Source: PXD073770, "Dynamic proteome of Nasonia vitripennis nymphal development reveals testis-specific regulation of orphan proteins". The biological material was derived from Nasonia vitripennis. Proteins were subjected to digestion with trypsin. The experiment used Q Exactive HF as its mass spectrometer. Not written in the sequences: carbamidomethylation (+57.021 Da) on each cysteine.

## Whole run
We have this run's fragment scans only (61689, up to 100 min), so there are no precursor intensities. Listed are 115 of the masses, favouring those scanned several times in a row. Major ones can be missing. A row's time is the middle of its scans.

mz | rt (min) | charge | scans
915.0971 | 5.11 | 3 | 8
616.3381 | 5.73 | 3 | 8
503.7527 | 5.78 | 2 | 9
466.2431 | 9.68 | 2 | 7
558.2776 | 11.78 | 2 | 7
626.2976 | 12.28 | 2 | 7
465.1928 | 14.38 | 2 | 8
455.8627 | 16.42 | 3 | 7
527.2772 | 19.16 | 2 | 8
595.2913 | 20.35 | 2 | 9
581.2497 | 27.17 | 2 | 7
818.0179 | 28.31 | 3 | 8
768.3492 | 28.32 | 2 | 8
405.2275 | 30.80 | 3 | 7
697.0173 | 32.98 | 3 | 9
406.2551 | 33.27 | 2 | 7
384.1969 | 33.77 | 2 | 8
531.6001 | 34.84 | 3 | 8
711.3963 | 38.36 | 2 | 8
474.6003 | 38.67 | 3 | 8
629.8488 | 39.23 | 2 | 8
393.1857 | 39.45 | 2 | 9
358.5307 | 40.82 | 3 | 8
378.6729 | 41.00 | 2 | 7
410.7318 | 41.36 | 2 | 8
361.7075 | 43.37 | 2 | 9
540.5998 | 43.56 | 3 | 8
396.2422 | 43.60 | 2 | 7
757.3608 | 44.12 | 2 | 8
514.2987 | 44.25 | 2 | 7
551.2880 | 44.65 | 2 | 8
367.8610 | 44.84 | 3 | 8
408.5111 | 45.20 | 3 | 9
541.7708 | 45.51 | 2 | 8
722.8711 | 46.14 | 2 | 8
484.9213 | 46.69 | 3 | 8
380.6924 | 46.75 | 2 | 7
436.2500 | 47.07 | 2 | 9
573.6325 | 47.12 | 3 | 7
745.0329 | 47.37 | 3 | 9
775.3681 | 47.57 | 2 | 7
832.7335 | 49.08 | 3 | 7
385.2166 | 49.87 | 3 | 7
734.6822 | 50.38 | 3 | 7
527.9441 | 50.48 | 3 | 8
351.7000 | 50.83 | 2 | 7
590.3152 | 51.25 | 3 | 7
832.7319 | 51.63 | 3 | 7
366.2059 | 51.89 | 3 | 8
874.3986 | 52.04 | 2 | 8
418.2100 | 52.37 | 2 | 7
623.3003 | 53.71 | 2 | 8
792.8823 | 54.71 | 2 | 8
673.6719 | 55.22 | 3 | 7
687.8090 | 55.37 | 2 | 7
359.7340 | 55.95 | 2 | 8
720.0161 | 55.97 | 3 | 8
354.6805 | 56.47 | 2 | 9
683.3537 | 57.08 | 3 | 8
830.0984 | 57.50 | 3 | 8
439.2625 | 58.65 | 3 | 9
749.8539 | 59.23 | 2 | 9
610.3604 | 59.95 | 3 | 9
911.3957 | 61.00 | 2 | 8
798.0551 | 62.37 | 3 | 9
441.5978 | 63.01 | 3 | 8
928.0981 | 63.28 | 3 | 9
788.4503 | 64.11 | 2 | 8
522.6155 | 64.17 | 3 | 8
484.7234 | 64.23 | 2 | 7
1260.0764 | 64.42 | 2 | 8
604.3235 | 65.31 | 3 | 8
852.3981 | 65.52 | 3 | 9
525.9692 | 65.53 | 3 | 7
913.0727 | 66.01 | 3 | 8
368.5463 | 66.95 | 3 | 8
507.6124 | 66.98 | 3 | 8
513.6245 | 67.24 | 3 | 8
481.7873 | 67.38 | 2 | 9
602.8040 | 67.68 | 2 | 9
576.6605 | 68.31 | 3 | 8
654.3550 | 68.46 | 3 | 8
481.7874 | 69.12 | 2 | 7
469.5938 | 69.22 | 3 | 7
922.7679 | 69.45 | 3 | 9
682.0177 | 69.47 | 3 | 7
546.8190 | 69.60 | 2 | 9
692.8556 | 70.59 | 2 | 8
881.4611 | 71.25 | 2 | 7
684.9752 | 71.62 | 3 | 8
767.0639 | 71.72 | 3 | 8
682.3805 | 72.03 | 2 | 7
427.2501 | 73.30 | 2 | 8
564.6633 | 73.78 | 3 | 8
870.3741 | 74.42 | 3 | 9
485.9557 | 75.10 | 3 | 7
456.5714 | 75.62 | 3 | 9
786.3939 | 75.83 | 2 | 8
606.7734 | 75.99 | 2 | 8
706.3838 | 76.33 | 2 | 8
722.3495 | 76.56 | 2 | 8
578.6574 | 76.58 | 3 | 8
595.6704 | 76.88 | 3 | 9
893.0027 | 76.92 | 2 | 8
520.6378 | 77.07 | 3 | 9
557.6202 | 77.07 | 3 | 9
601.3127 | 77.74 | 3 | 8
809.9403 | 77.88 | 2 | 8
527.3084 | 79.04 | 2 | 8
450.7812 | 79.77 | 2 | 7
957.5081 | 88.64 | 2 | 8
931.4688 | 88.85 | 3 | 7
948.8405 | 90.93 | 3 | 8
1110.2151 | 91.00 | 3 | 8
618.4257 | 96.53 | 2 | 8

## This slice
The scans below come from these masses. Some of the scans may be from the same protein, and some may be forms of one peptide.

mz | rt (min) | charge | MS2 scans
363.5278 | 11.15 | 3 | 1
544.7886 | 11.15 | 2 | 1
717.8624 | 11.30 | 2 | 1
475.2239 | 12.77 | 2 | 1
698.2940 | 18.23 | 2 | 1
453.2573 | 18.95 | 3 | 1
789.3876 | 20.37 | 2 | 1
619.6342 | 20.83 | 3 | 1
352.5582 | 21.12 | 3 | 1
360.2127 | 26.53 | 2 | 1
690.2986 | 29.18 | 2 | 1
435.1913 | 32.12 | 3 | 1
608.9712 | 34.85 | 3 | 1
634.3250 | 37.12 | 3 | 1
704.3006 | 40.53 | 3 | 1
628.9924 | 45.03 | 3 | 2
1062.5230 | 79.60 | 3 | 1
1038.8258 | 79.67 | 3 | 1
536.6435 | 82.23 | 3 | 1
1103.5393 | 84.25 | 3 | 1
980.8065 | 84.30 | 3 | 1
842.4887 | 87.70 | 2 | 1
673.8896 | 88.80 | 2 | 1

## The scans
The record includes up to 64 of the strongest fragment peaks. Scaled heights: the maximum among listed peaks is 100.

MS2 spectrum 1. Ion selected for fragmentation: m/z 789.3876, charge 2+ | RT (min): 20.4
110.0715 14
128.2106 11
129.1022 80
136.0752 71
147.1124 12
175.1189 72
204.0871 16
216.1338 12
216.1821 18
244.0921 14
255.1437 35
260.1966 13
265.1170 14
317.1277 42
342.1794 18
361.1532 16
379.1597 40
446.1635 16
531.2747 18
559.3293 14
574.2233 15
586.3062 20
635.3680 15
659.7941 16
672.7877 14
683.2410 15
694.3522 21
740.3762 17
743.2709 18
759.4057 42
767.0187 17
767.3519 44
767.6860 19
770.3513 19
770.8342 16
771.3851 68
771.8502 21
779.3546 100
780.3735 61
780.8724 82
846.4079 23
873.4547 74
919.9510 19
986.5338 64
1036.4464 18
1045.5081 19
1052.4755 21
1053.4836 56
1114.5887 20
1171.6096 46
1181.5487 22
Peaks accounted for:
mz,ion
175.1189,y(1) +R
559.3293,y(4) +QQK
759.4057,y(6) +AE
873.4547,y(7) +N
986.5338,y(8) +L
1114.5887,y(9) +Q
1171.6096,y(10) +G
586.3062,y(10)^2
244.0921,b(3) +EGG
446.1635,b(5)-H2O
574.2233,b(6)-H2O
780.3735,parent-H2O^2
780.8724,parent-NH3^2
136.0752,imm. Y
Best match: EGGYGQLNAEQQKR (very strong)

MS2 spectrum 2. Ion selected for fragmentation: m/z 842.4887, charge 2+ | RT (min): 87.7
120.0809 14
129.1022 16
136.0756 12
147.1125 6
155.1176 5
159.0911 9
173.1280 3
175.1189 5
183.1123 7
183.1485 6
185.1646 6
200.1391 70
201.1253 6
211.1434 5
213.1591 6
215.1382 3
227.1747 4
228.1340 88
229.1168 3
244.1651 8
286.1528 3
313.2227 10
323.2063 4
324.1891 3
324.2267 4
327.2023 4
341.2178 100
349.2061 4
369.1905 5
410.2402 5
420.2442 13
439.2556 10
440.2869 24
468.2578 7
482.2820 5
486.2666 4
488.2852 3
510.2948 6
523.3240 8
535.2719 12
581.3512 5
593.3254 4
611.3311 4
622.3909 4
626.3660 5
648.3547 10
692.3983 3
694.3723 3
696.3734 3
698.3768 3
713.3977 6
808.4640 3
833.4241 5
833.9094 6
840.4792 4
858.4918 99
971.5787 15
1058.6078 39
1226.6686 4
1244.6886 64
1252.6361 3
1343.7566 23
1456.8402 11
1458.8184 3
Peaks accounted for:
mz,ion
147.1125,y(1) +K
349.2061,y(3) +TT
420.2442,y(4) +A
535.2719,y(5) +D
648.3547,y(6) +I
858.4918,y(8) +PI
971.5787,y(9) +I
1058.6078,y(10) +S
1244.6886,y(11) +W
1343.7566,y(12) +V
1456.8402,y(13) +L
228.1340,b(2) +NI
341.2178,b(3) +L
440.2869,b(4) +V
626.3660,b(5) +W
713.3977,b(6) +S
129.1022,y(1)-H2O
840.4792,y(8)-H2O
1226.6686,y(11)-H2O
323.2063,b(3)-H2O
324.1891,b(3)-NH3
696.3734,b(6)-NH3
808.4640,b(7)-H2O
200.1391,a(2)
313.2227,a(3)
173.1280,SI-CO internal
183.1123,SI-H2O internal
183.1485,IP-CO internal
185.1646,LV-CO internal
201.1253,SI internal
211.1434,IP internal
213.1591,LV internal
227.1747,IL internal
229.1168,ID internal
286.1528,VW internal
324.2267,IPI internal
439.2556,PIID internal
510.2948,PIIDA internal
159.0911,imm. W
Best match: NILVWSIPIIDATTK (very strong)

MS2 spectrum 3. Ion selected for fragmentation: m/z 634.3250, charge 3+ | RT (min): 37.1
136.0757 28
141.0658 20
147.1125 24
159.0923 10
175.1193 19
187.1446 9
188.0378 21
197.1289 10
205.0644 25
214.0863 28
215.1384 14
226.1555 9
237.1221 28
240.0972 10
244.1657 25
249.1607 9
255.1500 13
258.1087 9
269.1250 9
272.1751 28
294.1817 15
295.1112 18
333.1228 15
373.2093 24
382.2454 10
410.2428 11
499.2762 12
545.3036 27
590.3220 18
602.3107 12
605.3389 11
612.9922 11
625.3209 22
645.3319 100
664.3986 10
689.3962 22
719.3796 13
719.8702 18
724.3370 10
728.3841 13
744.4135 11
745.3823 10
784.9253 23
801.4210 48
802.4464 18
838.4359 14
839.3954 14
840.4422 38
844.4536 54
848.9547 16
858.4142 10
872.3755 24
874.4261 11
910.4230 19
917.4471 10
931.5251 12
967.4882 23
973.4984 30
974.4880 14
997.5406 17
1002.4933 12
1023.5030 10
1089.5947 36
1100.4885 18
Peaks accounted for:
mz,ion
147.1125,y(1) +K
294.1817,y(2) +F
664.3986,y(5) +KEL
1089.5947,y(9)
545.3036,y(9)^2
728.3841,y(12)^2 +QTH
784.9253,y(13)^2 +L
848.9547,y(14)^2 +Q
205.0644,b(2) +GM(ox)
333.1228,b(3) +Q
719.3796,y(12)-H2O^2
719.8702,y(12)-NH3^2
840.4422,y(14)-NH3^2
141.0658,b(2)-CH4SO
269.1250,b(3)-CH4SO
612.9922,parent-CH4SO^3
Best match: GM(ox)QLQTHPNVDKELFK (strong)
Likely interfering peptide: GERGDEVEVEIVETGKR (3+, m/z 634.66): y(1) 175.1193, y(5) 590.3220, y(6) 689.3962, b(8) 872.3755, y(8) 931.5251, b(10) 1100.4885

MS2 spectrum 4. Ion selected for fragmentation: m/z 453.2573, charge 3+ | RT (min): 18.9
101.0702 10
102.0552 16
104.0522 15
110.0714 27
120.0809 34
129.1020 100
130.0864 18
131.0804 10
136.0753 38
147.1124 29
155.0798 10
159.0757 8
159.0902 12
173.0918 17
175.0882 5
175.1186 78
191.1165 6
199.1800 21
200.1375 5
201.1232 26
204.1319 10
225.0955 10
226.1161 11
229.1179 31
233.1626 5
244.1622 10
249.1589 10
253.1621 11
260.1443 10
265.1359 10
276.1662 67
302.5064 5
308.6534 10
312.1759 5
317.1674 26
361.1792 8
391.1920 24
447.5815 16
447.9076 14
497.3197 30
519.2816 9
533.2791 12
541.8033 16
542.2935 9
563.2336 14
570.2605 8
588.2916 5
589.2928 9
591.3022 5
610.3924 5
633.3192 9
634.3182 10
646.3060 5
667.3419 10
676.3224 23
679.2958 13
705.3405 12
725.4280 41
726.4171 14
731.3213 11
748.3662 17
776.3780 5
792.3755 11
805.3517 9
Peaks accounted for:
mz,ion
175.1186,y(1) +R
276.1662,y(2) +T
391.1920,y(3) +D
519.2816,y(4) +K
260.1443,y(4)^2
633.3192,y(5) +N
317.1674,y(5)^2
748.3662,y(6) +D
497.3197,b(4)
249.1589,b(4)^2
610.3924,b(5) +I
725.4280,b(6) +D
541.8033,b(9)^2 +NKD
308.6534,y(5)-NH3^2
731.3213,y(6)-NH3
253.1621,b(2)-NH3
533.2791,b(9)-NH3^2
447.5815,parent-NH3^3
101.0702,imm. Q
Best match: IRVQIDNKDTR (very strong)

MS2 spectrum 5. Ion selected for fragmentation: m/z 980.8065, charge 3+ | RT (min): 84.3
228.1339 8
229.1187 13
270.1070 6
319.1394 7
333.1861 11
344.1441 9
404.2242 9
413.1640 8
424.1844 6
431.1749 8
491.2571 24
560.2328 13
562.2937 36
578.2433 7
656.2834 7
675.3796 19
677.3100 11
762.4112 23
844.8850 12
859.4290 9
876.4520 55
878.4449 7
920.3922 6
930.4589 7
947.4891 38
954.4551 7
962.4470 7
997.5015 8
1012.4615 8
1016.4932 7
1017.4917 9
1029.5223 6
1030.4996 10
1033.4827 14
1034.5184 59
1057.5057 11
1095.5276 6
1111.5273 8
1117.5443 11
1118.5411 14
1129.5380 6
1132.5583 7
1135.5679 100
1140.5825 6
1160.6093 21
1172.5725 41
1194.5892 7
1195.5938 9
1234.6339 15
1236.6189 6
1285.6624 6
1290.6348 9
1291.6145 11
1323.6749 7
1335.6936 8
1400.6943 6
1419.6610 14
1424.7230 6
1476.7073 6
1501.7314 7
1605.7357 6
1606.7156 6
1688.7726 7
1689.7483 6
Peaks accounted for:
mz,ion
333.1861,y(3) +GTR
404.2242,y(4) +A
491.2571,y(5) +S
562.2937,y(6) +A
675.3796,y(7) +L
762.4112,y(8) +S
876.4520,y(9) +N
947.4891,y(10) +A
1034.5184,y(11) +S
1135.5679,y(12) +T
1234.6339,y(13) +V
1335.6936,y(14) +T
954.4551,y(19)^2
1132.5583,y(22)^2 +DQL
229.1187,b(2) +DI
344.1441,b(3) +D
431.1749,b(4) +S
578.2433,b(5) +F
677.3100,b(6) +V
920.3922,b(8) +DQ
1033.4827,b(9) +L
1290.6348,b(11) +KE
1419.6610,b(12) +E
1605.7357,b(14) +GE
859.4290,y(9)-NH3
930.4589,y(10)-NH3
1017.4917,y(11)-NH3
1117.5443,y(12)-H2O
1118.5411,y(12)-NH3
413.1640,b(4)-H2O
560.2328,b(5)-H2O
1688.7726,b(15)-H2O
1689.7483,b(15)-NH3
844.8850,b(15)-H2O^2
Best match: DIDSFVDQLKEEGETVTSANSLASAGTR (very strong)

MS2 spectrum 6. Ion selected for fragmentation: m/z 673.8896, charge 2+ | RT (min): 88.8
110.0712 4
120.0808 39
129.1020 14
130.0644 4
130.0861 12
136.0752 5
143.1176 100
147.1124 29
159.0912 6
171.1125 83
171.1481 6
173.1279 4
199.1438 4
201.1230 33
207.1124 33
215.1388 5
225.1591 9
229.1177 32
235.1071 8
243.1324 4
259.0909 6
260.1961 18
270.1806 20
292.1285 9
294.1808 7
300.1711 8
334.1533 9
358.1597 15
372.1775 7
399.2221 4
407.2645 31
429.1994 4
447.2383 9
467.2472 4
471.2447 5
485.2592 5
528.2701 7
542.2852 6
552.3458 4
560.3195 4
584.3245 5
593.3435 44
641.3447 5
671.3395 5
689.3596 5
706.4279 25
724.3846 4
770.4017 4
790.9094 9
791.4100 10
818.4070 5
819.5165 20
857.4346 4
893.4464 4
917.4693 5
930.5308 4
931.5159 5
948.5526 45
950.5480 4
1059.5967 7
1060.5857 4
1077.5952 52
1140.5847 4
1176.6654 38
Peaks accounted for:
mz,ion
147.1124,y(1) +K
260.1961,y(2) +I
407.2645,y(3) +F
593.3435,y(4) +W
706.4279,y(5) +L
819.5165,y(6) +L
948.5526,y(7) +E
1077.5952,y(8) +E
1176.6654,y(9) +V
171.1125,b(2) +AV
270.1806,b(3) +V
399.2221,b(4) +E
528.2701,b(5) +E
641.3447,b(6) +L
129.1020,y(1)-H2O
130.0861,y(1)-NH3
143.1176,a(2)
171.1481,VV-CO internal
199.1438,VV internal
201.1230,VE-CO internal
215.1388,EL-CO internal
229.1177,VE internal
243.1324,EL internal
259.0909,EE internal
300.1711,LW internal
334.1533,WF internal
358.1597,VEE internal
372.1775,EEL internal
447.2383,LWF internal
471.2447,VEEL internal
485.2592,EELL internal
560.3195,LLWF internal
120.0808,imm. F
159.0912,imm. W
Best match: AVVEELLWFIK (very strong)

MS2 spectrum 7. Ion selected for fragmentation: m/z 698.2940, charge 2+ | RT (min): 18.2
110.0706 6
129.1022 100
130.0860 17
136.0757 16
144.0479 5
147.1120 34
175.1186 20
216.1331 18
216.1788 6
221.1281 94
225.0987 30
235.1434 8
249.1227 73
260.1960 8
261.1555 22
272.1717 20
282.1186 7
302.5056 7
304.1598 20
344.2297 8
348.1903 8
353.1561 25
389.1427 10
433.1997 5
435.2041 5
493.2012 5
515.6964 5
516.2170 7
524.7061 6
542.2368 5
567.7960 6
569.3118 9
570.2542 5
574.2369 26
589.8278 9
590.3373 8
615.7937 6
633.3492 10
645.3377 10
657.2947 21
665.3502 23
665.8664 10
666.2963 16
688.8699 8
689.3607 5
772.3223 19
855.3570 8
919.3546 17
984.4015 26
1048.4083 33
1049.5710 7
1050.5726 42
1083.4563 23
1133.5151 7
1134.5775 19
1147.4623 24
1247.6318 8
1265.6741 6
Peaks accounted for:
mz,ion
175.1186,y(1) +R
304.1598,y(2) +E
433.1997,y(3) +E
570.2542,y(4) +H
657.2947,y(5) +S
772.3223,y(6) +D
919.3546,y(7) +M(ox)
1048.4083,y(8) +E
524.7061,y(8)^2
1147.4623,y(9) +V
574.2369,y(9)^2
249.1227,b(2) +TF
348.1903,b(3) +V
855.3570,y(7)-CH4SO
984.4015,y(8)-CH4SO
515.6964,y(8)-H2O^2
542.2368,y(9)-CH4SO^2
221.1281,a(2)
666.2963,parent-CH4SO^2
110.0706,imm. H
Best match: TFVEM(ox)DSHEER (very strong)

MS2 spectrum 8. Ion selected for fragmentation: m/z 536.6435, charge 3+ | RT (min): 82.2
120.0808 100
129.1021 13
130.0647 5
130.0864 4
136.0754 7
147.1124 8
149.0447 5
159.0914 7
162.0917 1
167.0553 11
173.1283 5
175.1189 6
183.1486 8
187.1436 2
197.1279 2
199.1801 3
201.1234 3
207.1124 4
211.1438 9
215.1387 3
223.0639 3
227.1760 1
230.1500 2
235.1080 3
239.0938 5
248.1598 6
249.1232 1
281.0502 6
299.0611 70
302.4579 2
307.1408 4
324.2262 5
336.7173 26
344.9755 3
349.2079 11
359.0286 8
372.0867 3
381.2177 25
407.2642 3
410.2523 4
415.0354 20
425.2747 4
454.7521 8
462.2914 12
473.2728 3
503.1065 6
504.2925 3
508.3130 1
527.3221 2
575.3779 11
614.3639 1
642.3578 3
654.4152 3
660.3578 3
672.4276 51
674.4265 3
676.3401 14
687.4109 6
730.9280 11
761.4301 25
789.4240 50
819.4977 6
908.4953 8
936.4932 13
Peaks accounted for:
mz,ion
147.1124,y(1) +K
248.1598,y(2) +T
349.2079,y(3) +T
462.2914,y(4) +L
575.3779,y(5) +L
672.4276,y(6) +P
336.7173,y(6)^2
819.4977,y(7) +F
410.2523,y(7)^2
687.4109,y(12)^2
730.9280,y(13)^2 +S
235.1080,b(2) +FS
504.2925,b(4) +LR
676.3401,b(6) +DG
789.4240,b(7) +I
936.4932,b(8) +F
129.1021,y(1)-H2O
130.0864,y(1)-NH3
230.1500,y(2)-H2O
654.4152,y(6)-H2O
207.1124,a(2)
761.4301,a(7)
908.4953,a(8)
173.1283,SL-CO internal
183.1486,PL-CO internal
187.1436,LT-CO internal
197.1279,LT-H2O internal
199.1801,LL-CO internal
201.1234,SL internal
211.1438,PL internal
215.1387,LT internal
227.1760,LL internal
324.2262,PLL internal
425.2747,PLLT internal
120.0808,imm. F
Best match: FSLRDGIFPLLTTK (very strong)

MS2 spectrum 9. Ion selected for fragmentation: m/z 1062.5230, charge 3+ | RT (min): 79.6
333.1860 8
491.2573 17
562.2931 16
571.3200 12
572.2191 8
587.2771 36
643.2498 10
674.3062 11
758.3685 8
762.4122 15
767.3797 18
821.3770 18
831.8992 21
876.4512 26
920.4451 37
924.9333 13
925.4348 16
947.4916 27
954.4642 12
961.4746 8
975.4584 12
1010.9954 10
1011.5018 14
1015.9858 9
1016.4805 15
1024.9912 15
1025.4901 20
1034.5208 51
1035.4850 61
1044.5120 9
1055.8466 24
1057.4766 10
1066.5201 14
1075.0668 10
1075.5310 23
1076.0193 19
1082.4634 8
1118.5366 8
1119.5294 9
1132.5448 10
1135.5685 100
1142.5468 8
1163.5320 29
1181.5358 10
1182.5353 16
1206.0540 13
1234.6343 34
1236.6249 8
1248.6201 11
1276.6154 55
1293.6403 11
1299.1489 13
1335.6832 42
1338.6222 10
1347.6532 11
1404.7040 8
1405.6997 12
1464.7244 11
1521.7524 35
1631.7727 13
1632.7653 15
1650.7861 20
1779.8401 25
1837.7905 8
Peaks accounted for:
mz,ion
333.1860,y(3) +GTR
491.2573,y(5) +SA
562.2931,y(6) +A
762.4122,y(8) +SL
876.4512,y(9) +N
947.4916,y(10) +A
1034.5208,y(11) +S
1135.5685,y(12) +T
1234.6343,y(13) +V
1335.6832,y(14) +T
1464.7244,y(15) +E
1521.7524,y(16) +G
1650.7861,y(17) +E
1779.8401,y(18) +E
954.4642,y(19)^2 +K
1132.5448,y(22)^2 +DQL
1299.1489,y(25)^2 +SFV
587.2771,b(5)
674.3062,b(6) +S
821.3770,b(7) +F
920.4451,b(8) +V
1035.4850,b(9) +D
1163.5320,b(10) +Q
1276.6154,b(11) +L
1404.7040,b(12) +K
767.3797,b(13)^2 +E
831.8992,b(14)^2 +E
924.9333,b(16)^2 +GE
975.4584,b(17)^2 +T
1024.9912,b(18)^2 +V
1118.5366,y(12)-NH3
1632.7653,y(17)-H2O
1347.6532,y(26)-H2O^2
758.3685,b(13)-H2O^2
1015.9858,b(18)-H2O^2
1016.4805,b(18)-NH3^2
1066.5201,b(19)-H2O^2
1338.6222,b(25)-NH3^2
1248.6201,a(11)
1055.8466,parent-H2O^3
925.4348,b(16)^2 isotope
1025.4901,b(18)^2 isotope
1405.6997,b(12) isotope
Best match: SRDIDSFVDQLKEEGETVTSANSLASAGTR via the M+2 peak (very strong)

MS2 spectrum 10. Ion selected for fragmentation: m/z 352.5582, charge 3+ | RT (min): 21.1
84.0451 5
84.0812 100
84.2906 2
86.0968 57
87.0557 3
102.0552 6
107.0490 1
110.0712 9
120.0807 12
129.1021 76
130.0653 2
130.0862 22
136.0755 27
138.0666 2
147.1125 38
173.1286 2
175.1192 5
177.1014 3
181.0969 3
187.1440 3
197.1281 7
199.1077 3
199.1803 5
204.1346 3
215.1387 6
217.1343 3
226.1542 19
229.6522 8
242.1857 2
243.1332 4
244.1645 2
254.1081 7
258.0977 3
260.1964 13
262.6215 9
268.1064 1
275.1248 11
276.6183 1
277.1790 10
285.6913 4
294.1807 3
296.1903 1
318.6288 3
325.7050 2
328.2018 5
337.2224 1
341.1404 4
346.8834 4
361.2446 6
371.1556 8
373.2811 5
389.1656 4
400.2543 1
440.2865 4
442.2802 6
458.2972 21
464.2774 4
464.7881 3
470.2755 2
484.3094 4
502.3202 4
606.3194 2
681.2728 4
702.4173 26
Peaks accounted for:
mz,ion
147.1125,y(1) +K
260.1964,y(2) +L
361.2446,y(3) +T
458.2972,y(4) +P
229.6522,y(4)^2
702.4173,y(6) +PF
226.1542,b(2) +KP
129.1021,y(1)-H2O
130.0862,y(1)-NH3
242.1857,y(2)-H2O
440.2865,y(4)-H2O
294.1807,y(5)-H2O^2
337.2224,b(3)-NH3
346.8834,parent-NH3^3
470.2755,PKPF internal
84.0812,imm. K-NH3
86.0968,imm. L/I
120.0807,imm. F
Best match: KPKPFPTLK (very strong)

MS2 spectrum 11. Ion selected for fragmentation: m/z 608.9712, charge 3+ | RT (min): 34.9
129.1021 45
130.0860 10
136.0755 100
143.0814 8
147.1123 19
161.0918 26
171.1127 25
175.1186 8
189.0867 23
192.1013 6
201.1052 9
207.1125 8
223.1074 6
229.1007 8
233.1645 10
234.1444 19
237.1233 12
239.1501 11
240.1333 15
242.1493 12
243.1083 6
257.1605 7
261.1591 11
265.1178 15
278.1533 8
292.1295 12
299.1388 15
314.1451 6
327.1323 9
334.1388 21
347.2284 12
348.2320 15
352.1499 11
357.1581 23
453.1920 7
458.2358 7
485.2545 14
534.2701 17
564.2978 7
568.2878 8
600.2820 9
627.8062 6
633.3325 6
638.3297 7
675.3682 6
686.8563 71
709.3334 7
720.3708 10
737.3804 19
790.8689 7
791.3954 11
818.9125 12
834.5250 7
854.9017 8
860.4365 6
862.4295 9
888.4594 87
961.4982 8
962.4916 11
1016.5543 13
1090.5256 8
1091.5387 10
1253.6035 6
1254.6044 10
Peaks accounted for:
mz,ion
147.1123,y(1) +K
278.1533,y(2) +M
534.2701,y(6)
633.3325,y(7) +V
720.3708,y(8) +S
888.4594,y(10) +PA
1016.5543,y(11) +K
638.3297,y(13)^2 +MQ
686.8563,y(14)^2 +P
737.3804,y(15)^2 +T
818.9125,y(16)^2 +Y
862.4295,y(17)^2 +S
189.0867,b(2) +TS
352.1499,b(3) +Y
129.1021,y(1)-H2O
130.0860,y(1)-NH3
564.2978,y(12)-NH3^2
334.1388,b(3)-H2O
161.0918,a(2)
201.1052,PM-CO internal
229.1007,PM internal
237.1233,YT-CO internal
257.1605,QK internal
265.1178,YT internal
357.1581,PMQ internal
485.2545,PMQK internal
136.0755,imm. Y
Best match: TSYTPMQKPASVGAGAMK (very strong)
Likely interfering peptide: IGAYYYETNAEAKAEK (3+, m/z 607.63): b(2) 171.1127, b(3) 242.1493, y(6) 675.3682, y(9) 961.4982, y(11) 1253.6035

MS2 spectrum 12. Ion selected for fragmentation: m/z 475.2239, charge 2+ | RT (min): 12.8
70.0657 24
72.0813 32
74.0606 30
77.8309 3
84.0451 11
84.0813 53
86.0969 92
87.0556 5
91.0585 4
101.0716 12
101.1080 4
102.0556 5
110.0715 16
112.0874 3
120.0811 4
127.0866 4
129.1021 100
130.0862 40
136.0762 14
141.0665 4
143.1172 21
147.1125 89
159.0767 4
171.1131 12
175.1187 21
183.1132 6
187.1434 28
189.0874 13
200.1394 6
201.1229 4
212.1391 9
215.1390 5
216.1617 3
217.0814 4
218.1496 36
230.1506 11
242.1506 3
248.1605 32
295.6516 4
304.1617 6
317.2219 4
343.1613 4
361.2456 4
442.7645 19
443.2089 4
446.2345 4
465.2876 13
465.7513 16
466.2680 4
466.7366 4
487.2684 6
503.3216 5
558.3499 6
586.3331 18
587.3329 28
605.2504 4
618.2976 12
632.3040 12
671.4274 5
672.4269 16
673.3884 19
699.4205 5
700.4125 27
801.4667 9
Peaks accounted for: none
Best match: none found

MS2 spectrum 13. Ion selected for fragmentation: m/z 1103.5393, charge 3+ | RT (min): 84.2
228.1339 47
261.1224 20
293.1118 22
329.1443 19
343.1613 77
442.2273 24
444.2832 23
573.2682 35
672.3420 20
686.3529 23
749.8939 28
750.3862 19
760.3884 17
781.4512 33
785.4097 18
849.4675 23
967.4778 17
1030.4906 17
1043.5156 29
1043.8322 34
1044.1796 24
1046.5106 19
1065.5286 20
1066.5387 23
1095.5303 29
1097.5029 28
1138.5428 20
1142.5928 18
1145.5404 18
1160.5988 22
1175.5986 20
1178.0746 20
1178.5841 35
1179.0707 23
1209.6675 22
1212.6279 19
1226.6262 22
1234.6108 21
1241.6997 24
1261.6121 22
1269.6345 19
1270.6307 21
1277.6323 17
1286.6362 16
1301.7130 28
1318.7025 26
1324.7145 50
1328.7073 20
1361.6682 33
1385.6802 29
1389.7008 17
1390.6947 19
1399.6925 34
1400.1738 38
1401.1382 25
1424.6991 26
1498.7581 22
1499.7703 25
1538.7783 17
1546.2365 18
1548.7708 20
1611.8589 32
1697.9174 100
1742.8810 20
Peaks accounted for:
mz,ion
228.1339,b(2) +IN
343.1613,b(3) +D
442.2273,b(4) +V
573.2682,b(5) +M
686.3529,b(6) +L
785.4097,b(7) +V
1178.0746,b(21)^2
1234.6108,b(22)^2 +L
1400.1738,b(25)^2 +TDN(deam)
1546.2365,b(27)^2 +YE
1424.6991,y(25)-H2O^2
1046.5106,b(19)-NH3^2
1095.5303,b(20)-H2O^2
329.1443,NDV internal
1178.5841,b(21)^2 isotope
Best match: INDVMLVEDDSPVKHSVETVFLTDN(deam)YEVV via the M+1 peak (moderate); else INDVMLVEDDSPVKHSVETVFLTDNYEVV via the M+2 peak (very weak)

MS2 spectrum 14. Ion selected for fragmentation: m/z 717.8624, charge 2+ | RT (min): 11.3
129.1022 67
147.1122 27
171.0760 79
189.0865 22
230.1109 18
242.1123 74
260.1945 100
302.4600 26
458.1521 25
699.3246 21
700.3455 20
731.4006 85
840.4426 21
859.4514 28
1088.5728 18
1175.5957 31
Peaks accounted for:
mz,ion
147.1122,y(1) +K
260.1945,y(2) +I
731.4006,y(6)
859.4514,y(7) +Q
1088.5728,y(9) +TQ
1175.5957,y(10) +S
189.0865,b(2) +ST
129.1022,y(1)-H2O
171.0760,b(2)-H2O
242.1123,b(3)-H2O
230.1109,TQ internal
Best match: STASTQQSQQQIK (very strong)

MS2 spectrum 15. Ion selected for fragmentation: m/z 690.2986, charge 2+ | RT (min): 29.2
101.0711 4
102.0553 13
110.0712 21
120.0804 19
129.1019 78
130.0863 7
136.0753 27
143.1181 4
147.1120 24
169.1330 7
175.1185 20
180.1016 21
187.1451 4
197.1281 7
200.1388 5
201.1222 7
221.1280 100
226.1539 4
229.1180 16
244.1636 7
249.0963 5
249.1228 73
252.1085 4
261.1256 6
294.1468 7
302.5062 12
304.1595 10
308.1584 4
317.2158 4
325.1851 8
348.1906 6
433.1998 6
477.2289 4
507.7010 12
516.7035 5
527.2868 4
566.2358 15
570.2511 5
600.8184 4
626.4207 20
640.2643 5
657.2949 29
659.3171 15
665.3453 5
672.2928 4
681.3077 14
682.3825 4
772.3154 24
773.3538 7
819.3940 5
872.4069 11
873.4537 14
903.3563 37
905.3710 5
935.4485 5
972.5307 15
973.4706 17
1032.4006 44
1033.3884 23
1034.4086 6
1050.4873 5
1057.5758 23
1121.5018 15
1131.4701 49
Relative to scan 7, the neutral mass is about 15.99 Da lighter. The peaks in common include scan 7's b(2), b(3), y(1), y(2), y(3), y(4), y(5) and y(6). Shifted by that mass, divided by the ion's charge: that scan's y(7) to 903.3563, y(8) to 1032.4006, y(8)^2 to 516.7035, y(9) to 1131.4701, y(9)^2 to 566.2358.
Peaks accounted for:
mz,ion
175.1185,y(1) +R
304.1595,y(2) +E
433.1998,y(3) +E
570.2511,y(4) +H
657.2949,y(5) +S
772.3154,y(6) +D
903.3563,y(7) +M
1032.4006,y(8) +E
516.7035,y(8)^2
1131.4701,y(9) +V
566.2358,y(9)^2
249.1228,b(2) +TF
348.1906,b(3) +V
477.2289,b(4) +E
640.2643,y(5)-NH3
507.7010,y(8)-H2O^2
221.1280,a(2)
201.1222,VE-CO internal
229.1180,VE internal
102.0553,imm. E
110.0712,imm. H
120.0804,imm. F
Best match: TFVEMDSHEER (very strong)

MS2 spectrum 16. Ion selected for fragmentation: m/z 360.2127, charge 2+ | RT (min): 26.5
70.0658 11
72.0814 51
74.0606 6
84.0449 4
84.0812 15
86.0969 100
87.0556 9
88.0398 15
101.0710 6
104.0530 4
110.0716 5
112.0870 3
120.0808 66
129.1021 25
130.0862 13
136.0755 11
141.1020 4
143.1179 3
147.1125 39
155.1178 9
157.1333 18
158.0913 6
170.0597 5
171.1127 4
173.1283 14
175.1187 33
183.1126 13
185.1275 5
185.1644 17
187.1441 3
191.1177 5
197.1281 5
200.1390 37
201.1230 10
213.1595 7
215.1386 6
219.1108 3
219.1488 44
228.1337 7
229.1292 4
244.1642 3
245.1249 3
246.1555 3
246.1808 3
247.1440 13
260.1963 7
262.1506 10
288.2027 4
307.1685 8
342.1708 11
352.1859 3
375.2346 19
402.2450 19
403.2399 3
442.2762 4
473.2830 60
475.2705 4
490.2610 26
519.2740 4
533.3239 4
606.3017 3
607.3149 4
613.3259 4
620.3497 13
Peaks accounted for:
mz,ion
175.1187,y(1) +R
246.1555,y(2) +A
402.2450,y(4) +GV
473.2830,y(5) +A
620.3497,y(6) +F
247.1440,b(2) +VF
158.0913,y(1)-NH3
219.1488,a(2)
228.1337,AGV internal
72.0814,imm. V
112.0870,imm. R-NH3
120.0808,imm. F
Best match: VFAGVAR (very strong)

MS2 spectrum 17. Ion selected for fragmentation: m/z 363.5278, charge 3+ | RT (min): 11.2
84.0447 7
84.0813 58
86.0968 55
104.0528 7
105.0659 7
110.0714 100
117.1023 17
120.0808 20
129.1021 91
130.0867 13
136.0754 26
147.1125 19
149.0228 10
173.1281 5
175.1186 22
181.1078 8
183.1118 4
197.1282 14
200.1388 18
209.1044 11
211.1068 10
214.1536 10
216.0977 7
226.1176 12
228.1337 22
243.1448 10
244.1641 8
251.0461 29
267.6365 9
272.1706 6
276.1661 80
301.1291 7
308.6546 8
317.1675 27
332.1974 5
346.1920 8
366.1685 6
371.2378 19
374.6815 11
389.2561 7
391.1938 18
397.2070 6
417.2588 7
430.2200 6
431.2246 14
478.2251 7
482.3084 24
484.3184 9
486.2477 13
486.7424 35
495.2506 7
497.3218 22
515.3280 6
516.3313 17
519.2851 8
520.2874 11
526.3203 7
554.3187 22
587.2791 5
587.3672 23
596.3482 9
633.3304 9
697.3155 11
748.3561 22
Compared with scan 4, the neutral mass is about 269.19 Da lighter. The peaks in common include that scan's y(1), y(2), y(3), y(4), y(5), y(5)^2 and y(6). Moved by the same mass: that scan's b(4) to 228.1337 (b(2) here).
Peaks accounted for:
mz,ion
175.1186,y(1) +R
276.1661,y(2) +T
391.1938,y(3) +D
519.2851,y(4) +K
633.3304,y(5) +N
317.1675,y(5)^2
748.3561,y(6) +D
374.6815,y(6)^2
431.2246,y(7)^2 +I
495.2506,y(8)^2 +Q
228.1337,b(2) +VQ
308.6546,y(5)-NH3^2
366.1685,y(6)-NH3^2
486.2477,y(8)-H2O^2
486.7424,y(8)-NH3^2
211.1068,b(2)-NH3
200.1388,a(2)
84.0447,imm. Q-NH3
84.0813,imm. K-NH3
86.0968,imm. L/I
Best match: VQIDNKDTR (very strong)

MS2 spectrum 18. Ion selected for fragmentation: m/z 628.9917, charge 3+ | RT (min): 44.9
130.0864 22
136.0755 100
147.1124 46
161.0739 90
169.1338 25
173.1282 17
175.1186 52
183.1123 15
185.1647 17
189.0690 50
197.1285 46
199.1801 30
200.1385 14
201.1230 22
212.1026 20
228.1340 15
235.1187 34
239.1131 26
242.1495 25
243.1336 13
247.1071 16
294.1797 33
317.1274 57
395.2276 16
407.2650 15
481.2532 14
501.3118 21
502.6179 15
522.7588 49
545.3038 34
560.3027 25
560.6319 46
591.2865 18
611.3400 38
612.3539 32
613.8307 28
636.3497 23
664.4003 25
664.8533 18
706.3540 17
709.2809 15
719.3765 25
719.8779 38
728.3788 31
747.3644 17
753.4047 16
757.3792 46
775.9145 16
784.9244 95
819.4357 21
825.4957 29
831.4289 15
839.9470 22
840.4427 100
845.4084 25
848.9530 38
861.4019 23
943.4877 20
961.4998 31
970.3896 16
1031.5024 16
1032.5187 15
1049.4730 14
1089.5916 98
Against scan 3, this peptide measures about 16.00 Da lighter. The peaks in common include that scan's y(1), y(2), y(5), y(9), y(9)^2, y(12)^2, y(13)^2 and y(14)^2. Moved by the same mass: scan 3's b(2) to 189.0690, b(3) to 317.1274.
Peaks accounted for:
mz,ion
147.1124,y(1) +K
294.1797,y(2) +F
407.2650,y(3) +L
664.4003,y(5) +KE
1089.5916,y(9)
545.3038,y(9)^2
613.8307,y(10)^2 +H
728.3788,y(12)^2 +QT
784.9244,y(13)^2 +L
848.9530,y(14)^2 +Q
189.0690,b(2) +GM
317.1274,b(3) +Q
130.0864,y(1)-NH3
719.3765,y(12)-H2O^2
775.9145,y(13)-H2O^2
839.9470,y(14)-H2O^2
840.4427,y(14)-NH3^2
161.0739,a(2)
212.1026,PN internal
235.1187,HP internal
239.1131,TH internal
242.1495,QL internal
243.1336,EL internal
719.8779,y(12)-H2O^2 isotope
Best match: GMQLQTHPNVDKELFK (very strong)

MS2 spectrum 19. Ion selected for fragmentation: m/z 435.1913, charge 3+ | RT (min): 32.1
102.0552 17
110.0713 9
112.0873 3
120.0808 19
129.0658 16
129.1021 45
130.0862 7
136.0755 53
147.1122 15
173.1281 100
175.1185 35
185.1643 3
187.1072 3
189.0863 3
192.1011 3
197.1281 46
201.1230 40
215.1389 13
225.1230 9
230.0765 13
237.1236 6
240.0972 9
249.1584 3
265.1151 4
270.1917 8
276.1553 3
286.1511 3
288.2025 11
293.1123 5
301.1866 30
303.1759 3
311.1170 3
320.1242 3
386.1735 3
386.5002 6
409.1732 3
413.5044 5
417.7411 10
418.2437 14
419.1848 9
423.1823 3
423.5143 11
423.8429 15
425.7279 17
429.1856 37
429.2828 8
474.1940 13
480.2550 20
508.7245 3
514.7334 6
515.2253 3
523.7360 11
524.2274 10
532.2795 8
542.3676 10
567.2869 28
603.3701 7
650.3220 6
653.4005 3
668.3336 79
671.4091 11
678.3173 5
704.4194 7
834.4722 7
Peaks accounted for: none
Best match: unassigned
Some peaks fit a peptide that may have been co-isolated: ELDNYEIKPGK (3+, m/z 435.89): y(1) 147.1122, y(3) 301.1866, y(4) 429.2828, y(5) 542.3676, y(6) 671.4091, y(7) 834.4722

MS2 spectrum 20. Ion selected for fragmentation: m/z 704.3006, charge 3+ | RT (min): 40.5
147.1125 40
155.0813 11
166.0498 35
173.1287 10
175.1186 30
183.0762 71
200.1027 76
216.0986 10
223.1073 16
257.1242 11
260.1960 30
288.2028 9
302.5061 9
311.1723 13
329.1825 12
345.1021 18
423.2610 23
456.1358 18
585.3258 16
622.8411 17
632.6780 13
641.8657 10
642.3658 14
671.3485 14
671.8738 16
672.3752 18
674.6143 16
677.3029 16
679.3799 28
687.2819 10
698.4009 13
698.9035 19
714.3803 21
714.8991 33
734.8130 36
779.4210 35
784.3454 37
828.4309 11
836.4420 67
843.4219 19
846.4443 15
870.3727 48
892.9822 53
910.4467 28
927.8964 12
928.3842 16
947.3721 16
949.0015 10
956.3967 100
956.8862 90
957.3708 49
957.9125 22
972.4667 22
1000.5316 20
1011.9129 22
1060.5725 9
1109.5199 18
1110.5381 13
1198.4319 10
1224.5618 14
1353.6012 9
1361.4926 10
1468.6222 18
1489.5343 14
Peaks accounted for:
mz,ion
147.1125,y(1) +K
260.1960,y(2) +L
423.2610,y(3) +Y
714.3803,y(5) +YQ
843.4219,y(6) +E
972.4667,y(7) +E
1109.5199,y(8) +H
1224.5618,y(9) +D
1353.6012,y(10) +E
677.3029,y(10)^2
1468.6222,y(11) +D
734.8130,y(11)^2
784.3454,y(12)^2 +V
870.3727,y(14)^2 +GD
927.8964,y(15)^2 +D
956.3967,y(16)^2 +G
200.1027,b(2) +AQ
257.1242,b(3) +G
1011.9129,y(17)-NH3^2
183.0762,b(2)-NH3
345.1021,GDGD internal
Best match: AQGDGDVDEDHEEYQYLK (very strong)

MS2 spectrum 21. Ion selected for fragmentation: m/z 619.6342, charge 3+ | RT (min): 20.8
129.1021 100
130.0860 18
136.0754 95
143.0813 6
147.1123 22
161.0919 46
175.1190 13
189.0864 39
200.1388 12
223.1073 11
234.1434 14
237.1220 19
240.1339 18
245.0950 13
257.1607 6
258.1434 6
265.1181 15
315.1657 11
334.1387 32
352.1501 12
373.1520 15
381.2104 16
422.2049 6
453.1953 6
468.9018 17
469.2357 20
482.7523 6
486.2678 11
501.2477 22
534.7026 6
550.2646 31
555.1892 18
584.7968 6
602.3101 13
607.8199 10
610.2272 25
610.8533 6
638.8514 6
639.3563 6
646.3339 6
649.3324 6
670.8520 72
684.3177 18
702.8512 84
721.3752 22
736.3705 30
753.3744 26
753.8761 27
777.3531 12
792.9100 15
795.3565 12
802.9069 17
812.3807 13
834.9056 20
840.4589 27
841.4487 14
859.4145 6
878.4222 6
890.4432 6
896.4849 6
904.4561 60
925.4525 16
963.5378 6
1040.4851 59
Against scan 11, this peptide measures about 31.99 Da heavier. Shared peaks include that scan's b(2), b(3) and y(1). Shifted by that mass, divided by the ion's charge: scan 11's y(14)^2 to 702.8512, y(15)^2 to 753.3744, y(16)^2 to 834.9056, y(17)^2 to 878.4222.
Peaks accounted for:
mz,ion
147.1123,y(1) +K
422.2049,y(4) +GAM(ox)
550.2646,y(6) +GA
649.3324,y(7) +V
736.3705,y(8) +S
904.4561,y(10) +PA
702.8512,y(14)^2
753.3744,y(15)^2 +T
834.9056,y(16)^2 +Y
878.4222,y(17)^2 +S
189.0864,b(2) +TS
352.1501,b(3) +Y
453.1953,b(4) +T
129.1021,y(1)-H2O
130.0860,y(1)-NH3
486.2678,y(6)-CH4SO
840.4589,y(10)-CH4SO
670.8520,y(14)-CH4SO^2
721.3752,y(15)-CH4SO^2
802.9069,y(16)-CH4SO^2
334.1387,b(3)-H2O
161.0919,a(2)
237.1220,YT-CO internal
240.1339,ASV-H2O internal
245.0950,PM(ox) internal
257.1607,QK internal
258.1434,ASV internal
265.1181,YT internal
315.1657,ASVG internal
373.1520,PM(ox)Q internal
501.2477,PM(ox)QK internal
136.0754,imm. Y
753.8761,y(15)^2 isotope
Best match: TSYTPM(ox)QKPASVGAGAM(ox)K (very strong)

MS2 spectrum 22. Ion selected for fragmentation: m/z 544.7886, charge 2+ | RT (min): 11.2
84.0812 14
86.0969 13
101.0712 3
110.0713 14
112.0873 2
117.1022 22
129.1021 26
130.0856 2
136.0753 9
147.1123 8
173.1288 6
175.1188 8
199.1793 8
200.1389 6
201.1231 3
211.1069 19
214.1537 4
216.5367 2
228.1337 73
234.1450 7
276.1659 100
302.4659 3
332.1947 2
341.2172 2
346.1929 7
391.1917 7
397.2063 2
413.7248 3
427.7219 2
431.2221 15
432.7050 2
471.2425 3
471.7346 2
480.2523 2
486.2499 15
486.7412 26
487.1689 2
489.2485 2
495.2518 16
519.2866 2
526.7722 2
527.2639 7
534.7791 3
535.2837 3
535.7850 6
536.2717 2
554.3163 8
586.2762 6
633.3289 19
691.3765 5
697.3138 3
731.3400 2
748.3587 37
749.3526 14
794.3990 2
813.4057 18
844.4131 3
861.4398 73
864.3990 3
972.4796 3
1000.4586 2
Same neutral mass as scan 17, in a different charge state and at about the same time. Shared peaks include that scan's y(1), y(2), y(3), y(4), y(5), y(6), y(7)^2 and y(8)^2.
Peaks accounted for:
mz,ion
175.1188,y(1) +R
276.1659,y(2) +T
391.1917,y(3) +D
519.2866,y(4) +K
633.3289,y(5) +N
748.3587,y(6) +D
861.4398,y(7) +I
431.2221,y(7)^2
495.2518,y(8)^2 +Q
228.1337,b(2) +VQ
341.2172,b(3) +I
813.4057,b(7)
844.4131,y(7)-NH3
972.4796,y(8)-NH3
486.2499,y(8)-H2O^2
486.7412,y(8)-NH3^2
211.1069,b(2)-NH3
200.1389,a(2)
535.7850,parent-H2O^2
536.2717,parent-NH3^2
84.0812,imm. K-NH3
86.0969,imm. L/I
101.0712,imm. Q
112.0873,imm. R-NH3
Best match: VQIDNKDTR (very strong)

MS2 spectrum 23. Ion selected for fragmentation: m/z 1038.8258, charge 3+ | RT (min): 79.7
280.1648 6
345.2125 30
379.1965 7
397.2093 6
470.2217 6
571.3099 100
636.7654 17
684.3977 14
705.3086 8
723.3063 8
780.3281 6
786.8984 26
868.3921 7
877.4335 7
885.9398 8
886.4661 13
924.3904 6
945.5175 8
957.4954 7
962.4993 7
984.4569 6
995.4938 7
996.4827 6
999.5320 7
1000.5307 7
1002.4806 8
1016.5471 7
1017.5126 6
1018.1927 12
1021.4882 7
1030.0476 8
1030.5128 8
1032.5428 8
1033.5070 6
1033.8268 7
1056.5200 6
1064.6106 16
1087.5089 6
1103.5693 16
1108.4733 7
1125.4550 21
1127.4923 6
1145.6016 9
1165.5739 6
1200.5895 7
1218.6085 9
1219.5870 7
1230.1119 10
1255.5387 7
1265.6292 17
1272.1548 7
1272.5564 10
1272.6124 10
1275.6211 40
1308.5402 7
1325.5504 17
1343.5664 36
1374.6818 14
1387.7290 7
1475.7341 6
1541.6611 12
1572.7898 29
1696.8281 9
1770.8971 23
Peaks accounted for:
mz,ion
345.2125,y(3) +PTK
571.3099,y(5) +PE
684.3977,y(6) +I
945.5175,y(8) +NF
1016.5471,y(9) +A
1103.5693,y(10) +S
1218.6085,y(11) +D
1275.6211,y(12) +G
1374.6818,y(13) +V
1475.7341,y(14) +T
1572.7898,y(15) +P
786.8984,y(15)^2
1770.8971,y(17) +PT
885.9398,y(17)^2
723.3063,b(8)
780.3281,b(9) +G
924.3904,b(11) +SG
1125.4550,b(13) +SN
1343.5664,b(15) +FA
1541.6611,b(17) +PT
999.5320,y(9)-NH3
1200.5895,y(11)-H2O
877.4335,y(17)-NH3^2
705.3086,b(8)-H2O
1325.5504,b(15)-H2O
397.2093,PTPT internal
470.2217,PTVGD internal
1000.5307,y(9)-NH3 isotope
Best match: SPGFGGGYGSGSNFAPTPTVGDSANFIPEPTK via the M+1 peak (very strong)

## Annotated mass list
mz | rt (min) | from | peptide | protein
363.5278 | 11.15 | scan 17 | VQIDNKDTR | Coatomer subunit delta (A0A7M7G9J5)
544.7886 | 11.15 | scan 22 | VQIDNKDTR | Coatomer subunit delta (A0A7M7G9J5)
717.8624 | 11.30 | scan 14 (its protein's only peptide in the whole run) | STASTQQSQQQIK | Helicase domino (A0A7M7Q1E4) (rests on one peptide)
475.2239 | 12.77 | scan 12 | unassigned | -
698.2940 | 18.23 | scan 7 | TFVEM(ox)DSHEER | Coatomer subunit delta (A0A7M7G9J5)
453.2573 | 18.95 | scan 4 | IRVQIDNKDTR | Coatomer subunit delta (A0A7M7G9J5)
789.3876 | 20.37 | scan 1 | EGGYGQLNAEQQKR | Protein Skeletor (A0A7M7IV89)
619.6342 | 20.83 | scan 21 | TSYTPM(ox)QKPASVGAGAM(ox)K | Coatomer subunit delta (A0A7M7G9J5)
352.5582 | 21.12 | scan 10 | KPKPFPTLK | Thymidylate synthase (A0A7M7G7K6)
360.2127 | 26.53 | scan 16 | VFAGVAR | Protein Skeletor (A0A7M7IV89)
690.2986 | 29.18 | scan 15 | TFVEMDSHEER | Coatomer subunit delta (A0A7M7G9J5)
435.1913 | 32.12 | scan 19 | unassigned | -
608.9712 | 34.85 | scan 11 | TSYTPMQKPASVGAGAMK | Coatomer subunit delta (A0A7M7G9J5)
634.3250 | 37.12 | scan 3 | GM(ox)QLQTHPNVDKELFK | Coatomer subunit delta (A0A7M7G9J5)
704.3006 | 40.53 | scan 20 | AQGDGDVDEDHEEYQYLK | Thymidylate synthase (A0A7M7G7K6)
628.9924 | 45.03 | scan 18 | GMQLQTHPNVDKELFK | Coatomer subunit delta (A0A7M7G9J5)
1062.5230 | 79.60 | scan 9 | SRDIDSFVDQLKEEGETVTSANSLASAGTR via the M+2 peak | Coatomer subunit delta (A0A7M7G9J5)
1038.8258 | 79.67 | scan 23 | SPGFGGGYGSGSNFAPTPTVGDSANFIPEPTK via the M+1 peak | Coatomer subunit delta (A0A7M7G9J5)
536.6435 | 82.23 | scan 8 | FSLRDGIFPLLTTK | Thymidylate synthase (A0A7M7G7K6)
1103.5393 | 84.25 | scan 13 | INDVMLVEDDSPVKHSVETVFLTDN(deam)YEVV via the M+1 peak (uncertain) | Coatomer subunit delta (A0A7M7G9J5)
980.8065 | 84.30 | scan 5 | DIDSFVDQLKEEGETVTSANSLASAGTR | Coatomer subunit delta (A0A7M7G9J5)
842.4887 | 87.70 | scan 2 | NILVWSIPIIDATTK | Coatomer subunit delta (A0A7M7G9J5)
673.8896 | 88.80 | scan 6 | AVVEELLWFIK | Thymidylate synthase (A0A7M7G7K6)

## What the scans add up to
- Scans 1 and 16: 2 peptides of Protein Skeletor (A0A7M7IV89). These scans cover residues 566-579 and 582-588 of its 704 residues.
- Scans 2, 3, 4, 5, 7, 9, 11, 13, 15, 17, 18, 21, 22 and 23: 10 peptides of Coatomer subunit delta (A0A7M7G9J5). These scans cover residues 132-142, 182-231, 236-265, 318-344, 441-455 and 489-517 of its 517 residues.
- Scans 6, 8, 10 and 20: 4 peptides of Thymidylate synthase (100122819, A0A7M7G7K6). These scans cover residues 17-34, 64-77, 83-93 and 272-280 of its 313 residues.